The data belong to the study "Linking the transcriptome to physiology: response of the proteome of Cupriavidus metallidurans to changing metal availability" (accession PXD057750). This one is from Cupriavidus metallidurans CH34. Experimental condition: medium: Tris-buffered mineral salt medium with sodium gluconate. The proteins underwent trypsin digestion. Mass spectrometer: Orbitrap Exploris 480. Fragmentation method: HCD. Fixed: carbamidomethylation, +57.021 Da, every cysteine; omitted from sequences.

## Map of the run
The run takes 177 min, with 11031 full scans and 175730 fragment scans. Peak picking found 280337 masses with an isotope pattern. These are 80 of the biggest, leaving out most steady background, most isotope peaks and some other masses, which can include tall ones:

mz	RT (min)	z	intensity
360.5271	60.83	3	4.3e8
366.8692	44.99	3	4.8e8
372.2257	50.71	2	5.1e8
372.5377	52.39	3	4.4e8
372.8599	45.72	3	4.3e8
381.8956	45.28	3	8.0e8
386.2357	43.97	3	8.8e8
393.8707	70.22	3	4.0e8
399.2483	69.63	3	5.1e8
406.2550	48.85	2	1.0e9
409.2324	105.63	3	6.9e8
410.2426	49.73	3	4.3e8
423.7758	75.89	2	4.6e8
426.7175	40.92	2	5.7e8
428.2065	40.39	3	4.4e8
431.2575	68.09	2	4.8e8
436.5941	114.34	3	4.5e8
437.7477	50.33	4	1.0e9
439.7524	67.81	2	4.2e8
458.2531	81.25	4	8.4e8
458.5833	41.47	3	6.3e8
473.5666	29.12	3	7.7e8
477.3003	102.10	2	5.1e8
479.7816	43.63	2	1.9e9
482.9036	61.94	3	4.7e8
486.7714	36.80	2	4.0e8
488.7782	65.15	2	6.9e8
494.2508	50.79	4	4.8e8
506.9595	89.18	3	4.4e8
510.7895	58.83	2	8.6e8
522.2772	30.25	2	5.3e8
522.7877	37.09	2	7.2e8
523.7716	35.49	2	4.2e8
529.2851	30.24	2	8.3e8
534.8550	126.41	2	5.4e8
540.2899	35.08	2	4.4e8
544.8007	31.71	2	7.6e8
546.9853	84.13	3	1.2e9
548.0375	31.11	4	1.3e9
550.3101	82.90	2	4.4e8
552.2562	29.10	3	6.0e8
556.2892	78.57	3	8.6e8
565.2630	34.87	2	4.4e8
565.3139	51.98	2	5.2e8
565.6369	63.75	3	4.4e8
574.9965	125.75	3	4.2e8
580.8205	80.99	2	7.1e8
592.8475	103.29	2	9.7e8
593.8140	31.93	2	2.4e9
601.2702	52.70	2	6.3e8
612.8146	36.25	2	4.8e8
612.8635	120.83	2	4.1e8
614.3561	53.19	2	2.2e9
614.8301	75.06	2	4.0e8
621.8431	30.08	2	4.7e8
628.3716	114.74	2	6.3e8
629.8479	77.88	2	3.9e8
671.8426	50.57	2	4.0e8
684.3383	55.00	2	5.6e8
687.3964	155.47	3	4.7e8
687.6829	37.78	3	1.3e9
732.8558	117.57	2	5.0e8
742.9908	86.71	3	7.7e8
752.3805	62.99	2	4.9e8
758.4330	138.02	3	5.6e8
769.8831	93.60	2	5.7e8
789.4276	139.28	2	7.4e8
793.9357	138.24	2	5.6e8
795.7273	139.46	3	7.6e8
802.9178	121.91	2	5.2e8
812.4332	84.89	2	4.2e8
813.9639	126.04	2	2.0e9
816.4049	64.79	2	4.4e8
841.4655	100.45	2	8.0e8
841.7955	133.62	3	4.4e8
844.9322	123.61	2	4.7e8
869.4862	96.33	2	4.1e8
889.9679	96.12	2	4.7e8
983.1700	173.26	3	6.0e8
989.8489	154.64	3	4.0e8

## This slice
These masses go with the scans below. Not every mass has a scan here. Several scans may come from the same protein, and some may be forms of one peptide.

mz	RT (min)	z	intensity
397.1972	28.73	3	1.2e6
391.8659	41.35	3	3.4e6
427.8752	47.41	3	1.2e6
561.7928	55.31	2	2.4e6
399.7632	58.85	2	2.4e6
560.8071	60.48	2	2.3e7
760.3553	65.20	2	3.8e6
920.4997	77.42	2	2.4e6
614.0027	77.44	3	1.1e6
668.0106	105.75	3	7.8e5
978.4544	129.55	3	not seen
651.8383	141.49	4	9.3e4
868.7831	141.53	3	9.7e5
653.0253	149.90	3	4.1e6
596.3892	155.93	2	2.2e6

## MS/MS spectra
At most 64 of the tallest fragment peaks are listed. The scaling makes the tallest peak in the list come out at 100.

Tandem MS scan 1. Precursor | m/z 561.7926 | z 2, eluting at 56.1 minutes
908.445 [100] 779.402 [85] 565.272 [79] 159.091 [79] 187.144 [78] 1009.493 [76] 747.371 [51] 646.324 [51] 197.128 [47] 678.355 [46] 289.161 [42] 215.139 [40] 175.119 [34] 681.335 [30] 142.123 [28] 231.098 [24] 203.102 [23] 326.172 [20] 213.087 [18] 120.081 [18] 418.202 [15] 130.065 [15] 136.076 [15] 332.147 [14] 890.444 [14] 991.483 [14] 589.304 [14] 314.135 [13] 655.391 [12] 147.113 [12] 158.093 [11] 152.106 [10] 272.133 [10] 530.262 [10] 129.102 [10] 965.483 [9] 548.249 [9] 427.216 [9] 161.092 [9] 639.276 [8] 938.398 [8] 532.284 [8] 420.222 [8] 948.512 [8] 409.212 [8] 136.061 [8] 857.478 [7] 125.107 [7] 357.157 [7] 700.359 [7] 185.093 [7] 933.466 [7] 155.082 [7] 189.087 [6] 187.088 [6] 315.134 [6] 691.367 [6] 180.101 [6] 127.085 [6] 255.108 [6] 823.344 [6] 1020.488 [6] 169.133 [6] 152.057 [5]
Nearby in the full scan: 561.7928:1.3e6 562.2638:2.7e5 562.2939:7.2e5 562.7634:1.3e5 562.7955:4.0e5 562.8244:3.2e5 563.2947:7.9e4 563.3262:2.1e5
Plausible peptides:
- ITETIFENR (99%)
From: UDP-N-acetylglucosamine 1-carboxyvinyltransferase (murA, Q1LIA4)
Ions assigned: {"F immonium": 120.081, "y1-17": 158.093, "y1": 175.119, "a2": 187.144, "b2-18": 197.128, "TE-28 internal": 203.102, "TE-18 internal": 213.087, "b2": 215.139, "TE internal": 231.098, "y2-17": 272.133, "y2": 289.161, "TET-18 internal": 314.135, "b3-18": 326.172, "TET internal": 332.147, "y3": 418.202, "b4-18": 427.216, "y4-17": 548.249, "y4": 565.272, "y5": 678.355, "y6": 779.402, "y7": 908.445, "y8-18": 991.483, "y8": 1009.493}

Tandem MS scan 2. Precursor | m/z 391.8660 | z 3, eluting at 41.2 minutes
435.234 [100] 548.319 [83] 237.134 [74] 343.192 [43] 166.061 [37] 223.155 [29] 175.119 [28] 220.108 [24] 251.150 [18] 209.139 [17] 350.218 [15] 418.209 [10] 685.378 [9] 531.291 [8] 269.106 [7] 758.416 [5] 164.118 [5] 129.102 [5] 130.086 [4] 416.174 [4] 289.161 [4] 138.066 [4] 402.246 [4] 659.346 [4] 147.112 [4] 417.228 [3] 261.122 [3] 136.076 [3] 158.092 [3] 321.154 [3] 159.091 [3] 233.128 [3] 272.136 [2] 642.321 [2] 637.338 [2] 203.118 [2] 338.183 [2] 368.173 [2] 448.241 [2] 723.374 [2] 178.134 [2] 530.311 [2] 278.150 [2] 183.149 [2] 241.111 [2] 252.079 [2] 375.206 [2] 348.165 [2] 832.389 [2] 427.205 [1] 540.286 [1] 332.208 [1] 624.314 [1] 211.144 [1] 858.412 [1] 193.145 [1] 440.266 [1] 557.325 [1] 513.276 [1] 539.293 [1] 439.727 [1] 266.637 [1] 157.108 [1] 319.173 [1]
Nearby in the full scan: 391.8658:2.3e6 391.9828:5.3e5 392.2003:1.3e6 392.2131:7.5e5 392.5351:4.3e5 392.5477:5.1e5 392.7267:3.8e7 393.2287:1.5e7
Plausible peptides:
- FMHVQELNR (90%)
From: UDP-N-acetylglucosamine 1-carboxyvinyltransferase (murA, Q1LIA4)
Ions assigned: {"y1-18": 157.108, "y1-17": 158.092, "y1": 175.119, "y2-17": 272.136, "y2": 289.161, "y3": 402.246, "b3": 416.174, "y7-17^2": 439.727, "y7^2": 448.241, "y4-18": 513.276, "y4": 531.291, "y5-17": 642.321, "y5": 659.346, "y6": 758.416}

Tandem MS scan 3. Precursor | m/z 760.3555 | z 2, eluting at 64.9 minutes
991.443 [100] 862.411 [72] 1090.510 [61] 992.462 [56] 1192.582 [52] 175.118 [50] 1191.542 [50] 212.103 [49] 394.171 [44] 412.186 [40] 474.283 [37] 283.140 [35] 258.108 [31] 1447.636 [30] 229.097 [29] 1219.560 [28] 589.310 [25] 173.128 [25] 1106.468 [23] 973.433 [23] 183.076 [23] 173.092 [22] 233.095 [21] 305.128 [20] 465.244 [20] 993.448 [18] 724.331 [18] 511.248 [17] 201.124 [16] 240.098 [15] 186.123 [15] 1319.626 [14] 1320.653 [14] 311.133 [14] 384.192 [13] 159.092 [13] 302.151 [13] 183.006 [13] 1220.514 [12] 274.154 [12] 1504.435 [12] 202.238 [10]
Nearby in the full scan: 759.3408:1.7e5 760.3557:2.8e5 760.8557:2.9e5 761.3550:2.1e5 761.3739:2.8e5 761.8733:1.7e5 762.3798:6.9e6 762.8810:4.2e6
Plausible peptides:
- EAGATVETGDDWIR (99%)
From: UDP-N-acetylglucosamine 1-carboxyvinyltransferase (murA, Q1LIA4)
Ions assigned: {"W immonium": 159.092, "a2": 173.092, "TV-28 internal": 173.128, "y1": 175.118, "b2-18": 183.076, "TV internal": 201.124, "b3-18": 240.098, "b3": 258.108, "b4-18": 311.133, "b5-18": 412.186, "y3": 474.283, "b6-18": 511.248, "y4": 589.310, "y7": 862.411, "y8-18": 973.433, "y8": 991.443, "y9": 1090.510, "y10": 1191.542, "y12": 1319.626}

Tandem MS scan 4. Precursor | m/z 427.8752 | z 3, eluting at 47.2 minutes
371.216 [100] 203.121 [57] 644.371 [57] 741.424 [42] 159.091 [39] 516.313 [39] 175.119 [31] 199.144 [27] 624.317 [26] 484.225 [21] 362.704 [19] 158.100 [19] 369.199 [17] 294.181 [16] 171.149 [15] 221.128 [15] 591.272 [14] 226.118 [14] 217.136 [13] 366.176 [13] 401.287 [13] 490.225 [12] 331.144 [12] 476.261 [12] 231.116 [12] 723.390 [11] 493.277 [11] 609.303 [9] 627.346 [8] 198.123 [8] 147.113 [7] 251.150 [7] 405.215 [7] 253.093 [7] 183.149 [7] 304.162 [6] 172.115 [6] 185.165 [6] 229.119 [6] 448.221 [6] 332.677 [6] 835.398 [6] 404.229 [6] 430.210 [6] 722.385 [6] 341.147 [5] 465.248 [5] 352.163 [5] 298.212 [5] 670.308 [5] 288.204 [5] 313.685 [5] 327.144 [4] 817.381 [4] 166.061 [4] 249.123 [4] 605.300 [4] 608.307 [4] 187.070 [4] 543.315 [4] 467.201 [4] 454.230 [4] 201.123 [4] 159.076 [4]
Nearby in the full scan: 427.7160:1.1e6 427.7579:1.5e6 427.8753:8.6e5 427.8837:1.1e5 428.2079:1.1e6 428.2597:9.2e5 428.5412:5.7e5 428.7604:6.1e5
Plausible peptides:
- IHDVFWN[Deamidated]GHR (99%)
From: RNA-binding protein (Rmet_1700, Q1LMP5)
Ions assigned: {"W immonium": 159.091, "y1": 175.119, "b2": 251.150, "y5-17^2": 327.144, "b3": 366.176, "y3": 369.199, "b4": 465.248, "y4-17": 467.201, "y4": 484.225, "y5": 670.308, "y6": 817.381}

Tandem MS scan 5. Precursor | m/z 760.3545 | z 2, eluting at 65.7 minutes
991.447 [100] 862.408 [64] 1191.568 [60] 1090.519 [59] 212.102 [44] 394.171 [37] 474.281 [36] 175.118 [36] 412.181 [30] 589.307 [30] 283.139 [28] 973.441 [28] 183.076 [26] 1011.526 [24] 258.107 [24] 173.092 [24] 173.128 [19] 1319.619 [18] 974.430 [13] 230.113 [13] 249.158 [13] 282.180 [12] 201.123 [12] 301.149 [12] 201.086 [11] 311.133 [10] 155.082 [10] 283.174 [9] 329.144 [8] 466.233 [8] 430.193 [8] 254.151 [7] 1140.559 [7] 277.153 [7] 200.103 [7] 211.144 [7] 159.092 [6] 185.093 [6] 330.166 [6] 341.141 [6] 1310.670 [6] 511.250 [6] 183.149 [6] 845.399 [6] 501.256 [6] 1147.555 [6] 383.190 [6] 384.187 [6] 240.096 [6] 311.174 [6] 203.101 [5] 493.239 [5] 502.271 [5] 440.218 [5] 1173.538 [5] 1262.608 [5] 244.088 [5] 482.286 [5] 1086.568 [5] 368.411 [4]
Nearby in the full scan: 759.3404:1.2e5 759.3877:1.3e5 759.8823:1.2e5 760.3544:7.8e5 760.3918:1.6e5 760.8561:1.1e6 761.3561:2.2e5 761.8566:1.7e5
The same precursor as scan 3. Recurring here: scan 3's y1, y3, y4, y7, y8, y9, y10 and y12.
Plausible peptides:
- EAGATVETGDDWIR (99%)
From: UDP-N-acetylglucosamine 1-carboxyvinyltransferase (murA, Q1LIA4)
Ions assigned: {"W immonium": 159.092, "a2": 173.092, "TV-28 internal": 173.128, "y1": 175.118, "b2-18": 183.076, "AGA internal": 200.103, "b2": 201.086, "TV internal": 201.123, "a3": 230.113, "b3-18": 240.096, "b3": 258.107, "a4": 301.149, "b4-18": 311.133, "b4": 329.144, "TVE internal": 330.166, "b5-18": 412.181, "b5": 430.193, "y3": 474.281, "b6-18": 511.250, "y4": 589.307, "y7": 862.408, "y8-18": 973.441, "y8": 991.447, "y9": 1090.519, "y10": 1191.568, "y11": 1262.608, "y12": 1319.619}

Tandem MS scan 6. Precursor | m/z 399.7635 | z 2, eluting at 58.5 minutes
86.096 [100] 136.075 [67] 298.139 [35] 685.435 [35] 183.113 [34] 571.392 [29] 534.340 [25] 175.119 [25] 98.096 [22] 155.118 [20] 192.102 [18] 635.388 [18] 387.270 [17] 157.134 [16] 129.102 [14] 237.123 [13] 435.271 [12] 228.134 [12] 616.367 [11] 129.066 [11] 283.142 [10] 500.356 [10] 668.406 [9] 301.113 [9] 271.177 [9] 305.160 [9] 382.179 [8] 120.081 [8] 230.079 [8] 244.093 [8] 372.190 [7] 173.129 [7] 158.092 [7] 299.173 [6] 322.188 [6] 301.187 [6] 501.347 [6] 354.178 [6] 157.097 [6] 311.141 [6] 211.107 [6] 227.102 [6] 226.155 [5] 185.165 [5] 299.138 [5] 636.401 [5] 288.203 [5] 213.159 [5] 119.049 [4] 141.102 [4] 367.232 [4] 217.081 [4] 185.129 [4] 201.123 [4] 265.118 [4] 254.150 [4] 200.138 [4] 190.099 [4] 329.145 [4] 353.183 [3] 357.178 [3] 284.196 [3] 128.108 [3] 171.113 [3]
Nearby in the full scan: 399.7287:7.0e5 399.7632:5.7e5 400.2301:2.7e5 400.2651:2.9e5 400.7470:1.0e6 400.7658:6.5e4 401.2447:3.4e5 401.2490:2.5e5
Plausible peptides:
- INALVLR (99%)
From: RNA-binding protein (Rmet_1700, Q1LMP5)
Ions assigned: {"L/I immonium": 86.096, "y1-17": 158.092, "y1": 175.119, "a2": 200.138, "b2-17": 211.107, "b2": 228.134, "a3": 271.177, "ALV internal": 284.196, "y2": 288.203, "b3": 299.173, "y3": 387.270, "y4": 500.356, "y5": 571.392, "y6-17": 668.406, "y6": 685.435}

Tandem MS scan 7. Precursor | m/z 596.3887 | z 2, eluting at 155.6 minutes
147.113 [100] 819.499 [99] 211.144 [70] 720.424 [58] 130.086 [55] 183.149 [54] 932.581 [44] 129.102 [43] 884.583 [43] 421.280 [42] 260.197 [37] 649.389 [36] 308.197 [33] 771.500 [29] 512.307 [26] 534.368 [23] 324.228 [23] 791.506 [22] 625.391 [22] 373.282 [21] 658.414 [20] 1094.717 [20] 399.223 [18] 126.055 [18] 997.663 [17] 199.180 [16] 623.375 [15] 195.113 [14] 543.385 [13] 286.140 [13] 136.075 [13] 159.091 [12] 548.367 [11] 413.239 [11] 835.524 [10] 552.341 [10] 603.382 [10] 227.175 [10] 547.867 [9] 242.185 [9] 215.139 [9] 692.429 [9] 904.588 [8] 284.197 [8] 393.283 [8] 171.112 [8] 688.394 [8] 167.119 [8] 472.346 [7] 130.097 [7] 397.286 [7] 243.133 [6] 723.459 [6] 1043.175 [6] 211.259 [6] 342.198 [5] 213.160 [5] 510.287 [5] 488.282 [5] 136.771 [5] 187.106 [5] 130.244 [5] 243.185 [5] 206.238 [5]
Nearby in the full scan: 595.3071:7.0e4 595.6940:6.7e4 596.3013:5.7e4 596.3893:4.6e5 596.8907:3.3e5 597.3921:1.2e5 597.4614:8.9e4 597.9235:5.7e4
Plausible peptides:
- PPLILDAVLIK (99%)
From: UDP-N-acetylglucosamine 1-carboxyvinyltransferase (murA, Q1LIA4)
Ions assigned: {"y1-18": 129.102, "y1-17": 130.086, "y1": 147.113, "a2": 167.119, "AV internal": 171.112, "PL-28 internal": 183.149, "b2": 195.113, "LI-28 internal": 199.180, "PL internal": 211.144, "VL internal": 213.160, "LI internal": 227.175, "y2-18": 242.185, "y2": 260.197, "AVL internal": 284.197, "DAV internal": 286.140, "b3": 308.197, "PLI internal": 324.228, "y3": 373.282, "a4": 393.283, "LDAV internal": 399.223, "ILDA internal": 413.239, "b4": 421.280, "y4": 472.346, "b5": 534.368, "y5": 543.385, "y10^2": 547.867, "y10^2 M+1": 548.367, "PLILD internal": 552.341, "PLILDA internal": 623.375, "b6": 649.389, "y6": 658.414, "a7": 692.429, "b7": 720.424, "y7": 771.500, "a8": 791.506, "b8": 819.499, "y8": 884.583, "a9": 904.588, "b9": 932.581, "y9": 997.663, "y10": 1094.717}

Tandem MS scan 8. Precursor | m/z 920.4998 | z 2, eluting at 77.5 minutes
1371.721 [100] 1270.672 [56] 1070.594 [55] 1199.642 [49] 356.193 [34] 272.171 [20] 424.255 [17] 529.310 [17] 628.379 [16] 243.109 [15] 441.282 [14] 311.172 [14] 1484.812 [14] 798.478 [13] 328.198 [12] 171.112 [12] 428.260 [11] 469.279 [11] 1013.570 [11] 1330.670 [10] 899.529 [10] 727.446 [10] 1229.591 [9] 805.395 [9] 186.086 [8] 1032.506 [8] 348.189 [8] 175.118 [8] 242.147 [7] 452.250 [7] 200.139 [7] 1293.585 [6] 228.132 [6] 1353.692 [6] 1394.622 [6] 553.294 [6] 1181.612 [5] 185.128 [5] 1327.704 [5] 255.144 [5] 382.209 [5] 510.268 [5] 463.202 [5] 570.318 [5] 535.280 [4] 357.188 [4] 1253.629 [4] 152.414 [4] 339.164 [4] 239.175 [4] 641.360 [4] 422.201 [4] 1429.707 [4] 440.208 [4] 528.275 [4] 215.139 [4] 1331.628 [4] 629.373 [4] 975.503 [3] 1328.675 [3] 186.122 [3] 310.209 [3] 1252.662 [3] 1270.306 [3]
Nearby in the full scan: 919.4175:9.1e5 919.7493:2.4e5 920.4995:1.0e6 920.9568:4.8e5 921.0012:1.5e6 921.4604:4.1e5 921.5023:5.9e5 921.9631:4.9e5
Plausible peptides:
- LGANITAEGNTAVVTGVPR (99%)
From: UDP-N-acetylglucosamine 1-carboxyvinyltransferase (murA, Q1LIA4)
Ions assigned: {"b2": 171.112, "y1": 175.118, "AN internal": 186.086, "NI-28 internal": 200.139, "IT internal": 215.139, "NI internal": 228.132, "b3": 242.147, "GAN internal": 243.109, "y2-17": 255.144, "y2": 272.171, "a4": 328.198, "b4-17": 339.164, "b4": 356.193, "y4": 428.260, "a5": 441.282, "b5-17": 452.250, "b5": 469.279, "y5": 529.310, "b6-17": 553.294, "b6": 570.318, "y6": 628.379, "b7": 641.360, "y7": 727.446, "y8": 798.478, "y9": 899.529, "y10": 1013.570, "y11": 1070.594, "y12-18": 1181.612, "y12": 1199.642, "y13-18": 1252.662, "y13": 1270.672, "y14": 1371.721, "y15": 1484.812}

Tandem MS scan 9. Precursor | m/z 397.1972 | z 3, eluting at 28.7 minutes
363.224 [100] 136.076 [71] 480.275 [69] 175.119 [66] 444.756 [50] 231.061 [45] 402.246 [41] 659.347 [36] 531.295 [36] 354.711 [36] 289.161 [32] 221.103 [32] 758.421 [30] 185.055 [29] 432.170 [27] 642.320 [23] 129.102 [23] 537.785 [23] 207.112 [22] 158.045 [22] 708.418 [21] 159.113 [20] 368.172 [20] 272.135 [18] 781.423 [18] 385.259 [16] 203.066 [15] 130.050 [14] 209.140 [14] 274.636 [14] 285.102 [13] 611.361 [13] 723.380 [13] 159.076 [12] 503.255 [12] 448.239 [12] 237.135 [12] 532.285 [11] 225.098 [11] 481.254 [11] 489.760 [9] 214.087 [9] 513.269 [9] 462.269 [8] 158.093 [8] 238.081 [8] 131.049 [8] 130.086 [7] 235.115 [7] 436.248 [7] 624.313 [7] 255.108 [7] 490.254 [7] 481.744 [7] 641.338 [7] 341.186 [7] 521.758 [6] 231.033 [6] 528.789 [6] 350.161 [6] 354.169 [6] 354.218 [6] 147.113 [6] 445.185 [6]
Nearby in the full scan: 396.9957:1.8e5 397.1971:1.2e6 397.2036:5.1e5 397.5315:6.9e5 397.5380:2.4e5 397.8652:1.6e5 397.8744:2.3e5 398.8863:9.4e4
Against scan 2, the neutral mass is about 15.99 Da heavier. Shared peaks include scan 2's y1, y2, y3, y5, y6 and y7^2. Moved by the same mass: that scan's b3 to 432.170.
Plausible peptides:
- FM[Oxidation]HVQELNR (99%)
From: UDP-N-acetylglucosamine 1-carboxyvinyltransferase (murA, Q1LIA4)
Ions assigned: {"y1-17": 158.093, "y1": 175.119, "y2-17": 272.135, "y2": 289.161, "b3-64": 368.172, "y3": 402.246, "b3": 432.170, "y7^2": 448.239, "y8-64^2": 489.760, "y8^2": 521.758, "y5-18": 641.338, "y5-17": 642.320, "y5": 659.347, "y6": 758.421}

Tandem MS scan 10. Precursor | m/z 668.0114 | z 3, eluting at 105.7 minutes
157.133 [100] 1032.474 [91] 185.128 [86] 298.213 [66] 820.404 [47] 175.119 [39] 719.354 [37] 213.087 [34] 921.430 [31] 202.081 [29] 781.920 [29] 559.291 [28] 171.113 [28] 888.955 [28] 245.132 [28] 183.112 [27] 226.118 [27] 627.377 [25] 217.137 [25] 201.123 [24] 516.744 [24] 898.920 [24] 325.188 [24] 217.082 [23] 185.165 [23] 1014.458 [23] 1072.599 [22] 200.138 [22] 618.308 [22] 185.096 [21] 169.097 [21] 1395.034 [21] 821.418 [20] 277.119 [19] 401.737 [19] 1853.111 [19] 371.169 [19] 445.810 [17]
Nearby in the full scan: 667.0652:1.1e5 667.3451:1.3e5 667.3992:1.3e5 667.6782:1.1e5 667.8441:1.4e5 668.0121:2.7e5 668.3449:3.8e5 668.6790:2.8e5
Plausible peptides:
- ALLMISNLNPDTTEDQVK (90%)
From: RNA-binding protein (Rmet_1700, Q1LMP5)
Ions assigned: {"a2": 157.133, "IS-18 internal": 183.112, "b2": 185.128, "IS internal": 201.123, "SN internal": 202.081, "PD internal": 213.087, "DT internal": 217.082, "y4^2": 245.132, "b3": 298.213, "LNP internal": 325.188, "y9^2": 516.744, "y5": 618.308, "y6": 719.354, "y7": 820.404, "y9-18": 1014.458, "y9": 1032.474}

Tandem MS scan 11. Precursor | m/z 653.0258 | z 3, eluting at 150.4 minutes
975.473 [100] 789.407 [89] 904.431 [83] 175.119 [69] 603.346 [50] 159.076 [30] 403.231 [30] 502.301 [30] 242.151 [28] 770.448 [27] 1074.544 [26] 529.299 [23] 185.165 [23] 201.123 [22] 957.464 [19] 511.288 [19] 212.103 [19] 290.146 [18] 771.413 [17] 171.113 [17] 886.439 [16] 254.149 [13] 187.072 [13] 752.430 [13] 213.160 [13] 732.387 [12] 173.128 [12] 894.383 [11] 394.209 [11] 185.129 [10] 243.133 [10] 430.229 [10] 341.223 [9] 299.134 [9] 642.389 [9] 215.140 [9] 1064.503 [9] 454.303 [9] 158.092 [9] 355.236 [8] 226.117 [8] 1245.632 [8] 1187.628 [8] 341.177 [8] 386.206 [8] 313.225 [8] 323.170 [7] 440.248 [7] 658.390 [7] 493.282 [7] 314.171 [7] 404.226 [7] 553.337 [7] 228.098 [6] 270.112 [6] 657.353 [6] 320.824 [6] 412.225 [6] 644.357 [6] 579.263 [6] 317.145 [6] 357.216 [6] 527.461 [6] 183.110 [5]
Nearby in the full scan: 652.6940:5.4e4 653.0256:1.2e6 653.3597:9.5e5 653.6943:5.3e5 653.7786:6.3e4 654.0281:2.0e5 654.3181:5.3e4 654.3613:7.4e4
Plausible peptides:
- ASASLVIAGLVADGETVIDR (99%)
From: UDP-N-acetylglucosamine 1-carboxyvinyltransferase (murA, Q1LIA4)
Ions assigned: {"y1-17": 158.092, "b2": 159.076, "GL internal": 171.113, "SL-28 internal": 173.128, "y1": 175.119, "IA internal": 185.129, "LV-28 internal": 185.165, "AD internal": 187.072, "SL internal": 201.123, "b3-18": 212.103, "LV internal": 213.160, "IAG internal": 242.151, "y2": 290.146, "b4-18": 299.134, "b4": 317.145, "IAGL internal": 355.236, "y3-17": 386.206, "y3": 403.231, "b5-18": 412.225, "b5": 430.229, "y4": 502.301, "b6-18": 511.288, "b6": 529.299, "y5": 603.346, "b7": 642.389, "y6": 732.387, "b9-18": 752.430, "b9": 770.448, "y7": 789.407, "y8": 904.431, "y9-18": 957.464, "y9": 975.473, "y10": 1074.544, "y11": 1187.628}

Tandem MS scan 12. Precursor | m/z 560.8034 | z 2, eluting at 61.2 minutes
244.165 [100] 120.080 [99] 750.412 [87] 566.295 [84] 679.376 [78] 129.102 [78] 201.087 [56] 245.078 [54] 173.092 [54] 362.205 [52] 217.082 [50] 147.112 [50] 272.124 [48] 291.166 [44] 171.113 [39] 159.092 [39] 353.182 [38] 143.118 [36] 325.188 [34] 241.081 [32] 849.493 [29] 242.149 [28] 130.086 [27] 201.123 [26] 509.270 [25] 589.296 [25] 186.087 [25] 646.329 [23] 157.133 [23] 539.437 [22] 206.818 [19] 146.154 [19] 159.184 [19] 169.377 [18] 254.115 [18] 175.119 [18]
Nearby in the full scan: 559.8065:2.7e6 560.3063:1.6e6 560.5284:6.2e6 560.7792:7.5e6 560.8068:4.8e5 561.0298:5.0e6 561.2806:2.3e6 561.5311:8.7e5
Plausible peptides:
- EAAVALGFAGSK (99%)
From: N-acetyltransferase domain-containing protein (Rmet_3368, Q1LHY6)
Ions assigned: {"F immonium": 120.080, "y1-18": 129.102, "y1-17": 130.086, "AV-28 internal": 143.118, "y1": 147.112, "AV internal": 171.113, "a2": 173.092, "b2": 201.087, "AAV internal": 242.149, "b3-18": 254.115, "b3": 272.124, "y3": 291.166, "b4-18": 353.182, "y4": 362.205, "y5": 509.270, "y6": 566.295, "y7": 679.376, "y8": 750.412, "y9": 849.493}

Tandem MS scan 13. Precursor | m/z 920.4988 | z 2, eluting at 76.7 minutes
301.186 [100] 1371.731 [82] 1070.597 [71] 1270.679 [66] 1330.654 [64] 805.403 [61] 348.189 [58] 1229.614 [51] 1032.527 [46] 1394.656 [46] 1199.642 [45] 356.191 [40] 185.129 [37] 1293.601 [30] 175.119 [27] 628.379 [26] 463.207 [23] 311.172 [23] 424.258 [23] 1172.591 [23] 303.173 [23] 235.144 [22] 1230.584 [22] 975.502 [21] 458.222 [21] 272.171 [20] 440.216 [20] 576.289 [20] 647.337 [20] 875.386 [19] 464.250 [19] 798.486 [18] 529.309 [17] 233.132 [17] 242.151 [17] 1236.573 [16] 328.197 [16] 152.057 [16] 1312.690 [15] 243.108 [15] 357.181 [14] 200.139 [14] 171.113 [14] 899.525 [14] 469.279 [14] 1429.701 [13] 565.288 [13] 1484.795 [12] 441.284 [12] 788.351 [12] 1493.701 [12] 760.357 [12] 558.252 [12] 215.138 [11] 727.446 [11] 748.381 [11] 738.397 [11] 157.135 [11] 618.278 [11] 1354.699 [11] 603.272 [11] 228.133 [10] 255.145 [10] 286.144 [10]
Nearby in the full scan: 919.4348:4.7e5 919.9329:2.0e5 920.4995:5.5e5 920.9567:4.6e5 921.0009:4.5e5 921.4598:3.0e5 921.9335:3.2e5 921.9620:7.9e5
The same precursor as scan 8. Shared peaks include scan 8's y7, y8, y9, y11, y12, y13, y14 and y15.
Plausible peptides:
- LGANITAEGNTAVVTGVPR (99%)
From: UDP-N-acetylglucosamine 1-carboxyvinyltransferase (murA, Q1LIA4)
Ions assigned: {"b2": 171.113, "y1": 175.119, "b3": 242.151, "GAN internal": 243.108, "y2-17": 255.145, "y2": 272.171, "a4": 328.197, "b4": 356.191, "a5": 441.284, "b5": 469.279, "y5": 529.309, "y6": 628.379, "y7": 727.446, "y8": 798.486, "y9": 899.525, "y11": 1070.597, "y12": 1199.642, "y13": 1270.679, "y14-17": 1354.699, "y14": 1371.731, "y15": 1484.795}
Apparently also in the isolation window: IAYVTGGM[Oxidation]GGIGTAICQR (2+), giving b2 185.129, b3 348.189, y3 463.207, y4 576.289, y6 748.381, y7 805.403, y9 975.502, y10 1032.527, y13 1293.601, y14 1394.656

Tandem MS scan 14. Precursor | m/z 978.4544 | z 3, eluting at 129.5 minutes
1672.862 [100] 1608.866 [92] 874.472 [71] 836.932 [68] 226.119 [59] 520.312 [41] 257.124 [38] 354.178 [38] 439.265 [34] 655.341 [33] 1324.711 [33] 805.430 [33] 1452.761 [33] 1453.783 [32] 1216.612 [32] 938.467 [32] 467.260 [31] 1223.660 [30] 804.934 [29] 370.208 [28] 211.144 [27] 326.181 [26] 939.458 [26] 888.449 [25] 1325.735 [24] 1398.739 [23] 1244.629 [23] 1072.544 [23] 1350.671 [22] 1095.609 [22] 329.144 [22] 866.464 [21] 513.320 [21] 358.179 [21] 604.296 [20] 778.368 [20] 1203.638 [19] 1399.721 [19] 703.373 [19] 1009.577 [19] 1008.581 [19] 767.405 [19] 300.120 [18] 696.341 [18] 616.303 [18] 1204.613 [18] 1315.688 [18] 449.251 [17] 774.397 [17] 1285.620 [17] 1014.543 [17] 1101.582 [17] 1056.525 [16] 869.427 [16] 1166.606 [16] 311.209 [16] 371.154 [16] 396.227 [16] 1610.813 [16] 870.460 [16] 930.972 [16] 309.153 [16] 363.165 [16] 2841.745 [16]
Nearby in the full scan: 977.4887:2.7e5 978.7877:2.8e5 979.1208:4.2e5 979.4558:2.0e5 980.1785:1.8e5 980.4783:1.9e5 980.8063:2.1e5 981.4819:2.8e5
Plausible peptides:
- TSEYPAFPTDM[Oxidation]QAQFMALNAVAEGTAR (50%)
- TSEYPAFPTDMQAQFM[Oxidation]ALNAVAEGTAR (5%)
- none of these (45%)
These differ only in where the modification sits.
From: UDP-N-acetylglucosamine 1-carboxyvinyltransferase (murA, Q1LIA4), if the peptide is right
Ions assigned for the leading candidate: {"b3-18": 300.120, "y6": 604.296, "y7": 703.373, "y8": 774.397, "y9-18": 870.460, "y9": 888.449, "y12": 1203.638, "y13": 1350.671}

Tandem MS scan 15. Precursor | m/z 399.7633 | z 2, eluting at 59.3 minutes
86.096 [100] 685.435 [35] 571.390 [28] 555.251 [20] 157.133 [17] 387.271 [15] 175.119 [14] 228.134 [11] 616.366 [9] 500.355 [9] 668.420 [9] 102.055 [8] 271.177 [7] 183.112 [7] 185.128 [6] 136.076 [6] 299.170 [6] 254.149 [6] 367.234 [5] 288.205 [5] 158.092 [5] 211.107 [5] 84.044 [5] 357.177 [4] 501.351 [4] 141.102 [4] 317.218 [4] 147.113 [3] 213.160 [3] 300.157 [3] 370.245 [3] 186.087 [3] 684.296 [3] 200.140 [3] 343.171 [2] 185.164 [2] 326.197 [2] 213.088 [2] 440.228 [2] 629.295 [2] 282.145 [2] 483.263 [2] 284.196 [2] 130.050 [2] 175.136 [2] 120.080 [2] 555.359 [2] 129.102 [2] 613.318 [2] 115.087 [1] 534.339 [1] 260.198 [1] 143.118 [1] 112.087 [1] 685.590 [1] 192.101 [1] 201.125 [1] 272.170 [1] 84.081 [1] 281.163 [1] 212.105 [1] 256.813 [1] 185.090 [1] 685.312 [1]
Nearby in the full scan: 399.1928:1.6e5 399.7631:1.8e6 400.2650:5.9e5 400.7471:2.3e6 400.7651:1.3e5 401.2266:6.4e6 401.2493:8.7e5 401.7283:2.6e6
The same precursor as scan 6. The peaks in common include that scan's b2, b3, y1, y2, y3, y4, y5 and y6.
Plausible peptides:
- INALVLR (99%)
From: RNA-binding protein (Rmet_1700, Q1LMP5)
Ions assigned: {"L/I immonium": 86.096, "R-17 immonium": 112.087, "AL-28 internal": 157.133, "y1-17": 158.092, "y1": 175.119, "AL internal": 185.128, "LV-28 internal": 185.164, "NA internal": 186.087, "a2": 200.140, "b2-17": 211.107, "LV internal": 213.160, "b2": 228.134, "a3": 271.177, "b3-18": 281.163, "b3-17": 282.145, "ALV internal": 284.196, "y2": 288.205, "b3": 299.170, "y3-17": 370.245, "y3": 387.271, "y4": 500.355, "y5": 571.390, "y6": 685.435}

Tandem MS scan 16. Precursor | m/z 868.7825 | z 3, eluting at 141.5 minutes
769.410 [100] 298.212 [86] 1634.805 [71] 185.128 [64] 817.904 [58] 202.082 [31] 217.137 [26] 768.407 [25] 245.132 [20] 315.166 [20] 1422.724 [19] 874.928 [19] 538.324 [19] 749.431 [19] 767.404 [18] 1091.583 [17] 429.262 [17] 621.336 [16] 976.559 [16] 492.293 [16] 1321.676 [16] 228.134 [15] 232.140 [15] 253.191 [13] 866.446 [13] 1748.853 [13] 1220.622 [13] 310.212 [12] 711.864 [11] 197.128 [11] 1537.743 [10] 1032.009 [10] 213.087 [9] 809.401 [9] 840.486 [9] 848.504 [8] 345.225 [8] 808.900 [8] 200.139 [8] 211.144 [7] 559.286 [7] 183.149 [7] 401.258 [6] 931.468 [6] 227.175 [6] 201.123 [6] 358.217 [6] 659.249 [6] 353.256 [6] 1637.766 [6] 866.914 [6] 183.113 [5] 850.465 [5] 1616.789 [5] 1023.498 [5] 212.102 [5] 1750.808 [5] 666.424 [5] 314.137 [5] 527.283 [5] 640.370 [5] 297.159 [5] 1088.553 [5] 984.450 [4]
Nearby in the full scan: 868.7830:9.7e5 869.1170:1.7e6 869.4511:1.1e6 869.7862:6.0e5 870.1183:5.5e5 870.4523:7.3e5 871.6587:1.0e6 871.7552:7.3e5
Relative to scan 10, the neutral mass is about 602.31 Da heavier. The peaks in common include scan 10's b2 and b3. Shifted by that mass, divided by the ion's charge: scan 10's y5 to 1220.622 (y10 here), y6 to 1321.676 (y11 here), y7 to 1422.724 (y12 here), y9 to 1634.805 (y14 here), y9^2 to 817.904 (y14^2 here).
Plausible peptides:
- ALLMISNLNPDTTEDQVKEFLGR (99%)
From: RNA-binding protein (Rmet_1700, Q1LMP5)
Ions assigned: {"IS-18 internal": 183.113, "b2": 185.128, "NL-28 internal": 200.139, "IS internal": 201.123, "SN internal": 202.082, "NP internal": 212.102, "PD internal": 213.087, "LM-28 internal": 217.137, "LL internal": 227.175, "NL internal": 228.134, "y2": 232.140, "LM internal": 245.132, "b3": 298.212, "PDT internal": 314.137, "ISN internal": 315.166, "y3": 345.225, "LLM internal": 358.217, "y4": 492.293, "y5": 621.336, "PDTTED internal": 659.249, "y12^2": 711.864, "y6": 749.431, "y14-18^2": 808.900, "y14-17^2": 809.401, "y14^2": 817.904, "y7": 848.504, "y15^2": 874.928, "y16^2": 931.468, "y8": 976.559, "y18-17^2": 1023.498, "y18^2": 1032.009, "y19^2": 1088.553, "y9": 1091.583, "y10": 1220.622, "y11": 1321.676, "y12": 1422.724, "y13": 1537.743, "y14-18": 1616.789, "y14": 1634.805, "y15": 1748.853}

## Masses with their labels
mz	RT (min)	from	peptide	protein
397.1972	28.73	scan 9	FM[Oxidation]HVQELNR	murA
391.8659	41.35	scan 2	FMHVQELNR	murA
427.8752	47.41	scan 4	IHDVFWN[Deamidated]GHR	RNA-binding protein (Q1LMP5)
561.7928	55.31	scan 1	ITETIFENR	murA
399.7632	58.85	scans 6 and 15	INALVLR	RNA-binding protein (Q1LMP5)
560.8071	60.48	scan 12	EAAVALGFAGSK	N-acetyltransferase domain-containing protein (Q1LHY6)
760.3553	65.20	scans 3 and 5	EAGATVETGDDWIR	murA
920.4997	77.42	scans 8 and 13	LGANITAEGNTAVVTGVPR	murA
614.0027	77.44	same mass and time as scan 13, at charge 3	LGANITAEGNTAVVTGVPR	murA
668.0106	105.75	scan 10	ALLMISNLNPDTTEDQVK	RNA-binding protein (Q1LMP5)
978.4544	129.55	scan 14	TSEYPAFPTDM[Oxidation]QAQFMALNAVAEGTAR (uncertain)	murA, if the peptide is right
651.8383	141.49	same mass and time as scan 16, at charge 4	ALLMISNLNPDTTEDQVKEFLGR	RNA-binding protein (Q1LMP5)
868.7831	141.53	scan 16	ALLMISNLNPDTTEDQVKEFLGR	RNA-binding protein (Q1LMP5)
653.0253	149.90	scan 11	ASASLVIAGLVADGETVIDR	murA
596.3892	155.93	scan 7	PPLILDAVLIK	murA

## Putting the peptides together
- Scans 1, 2, 3, 5, 7, 8, 9, 11 and 13: 6 peptides of UDP-N-acetylglucosamine 1-carboxyvinyltransferase (murA, Q1LIA4). These scans cover residues 255-265, 268-281, 322-358 and 371-390 of its 416 residues. Scan 14 may belong here too.
- Scans 4, 6, 10, 15 and 16: 4 peptides of RNA-binding protein (Rmet_1700, Q1LMP5). These scans cover residues 2-24 and 64-80 of its 84 residues.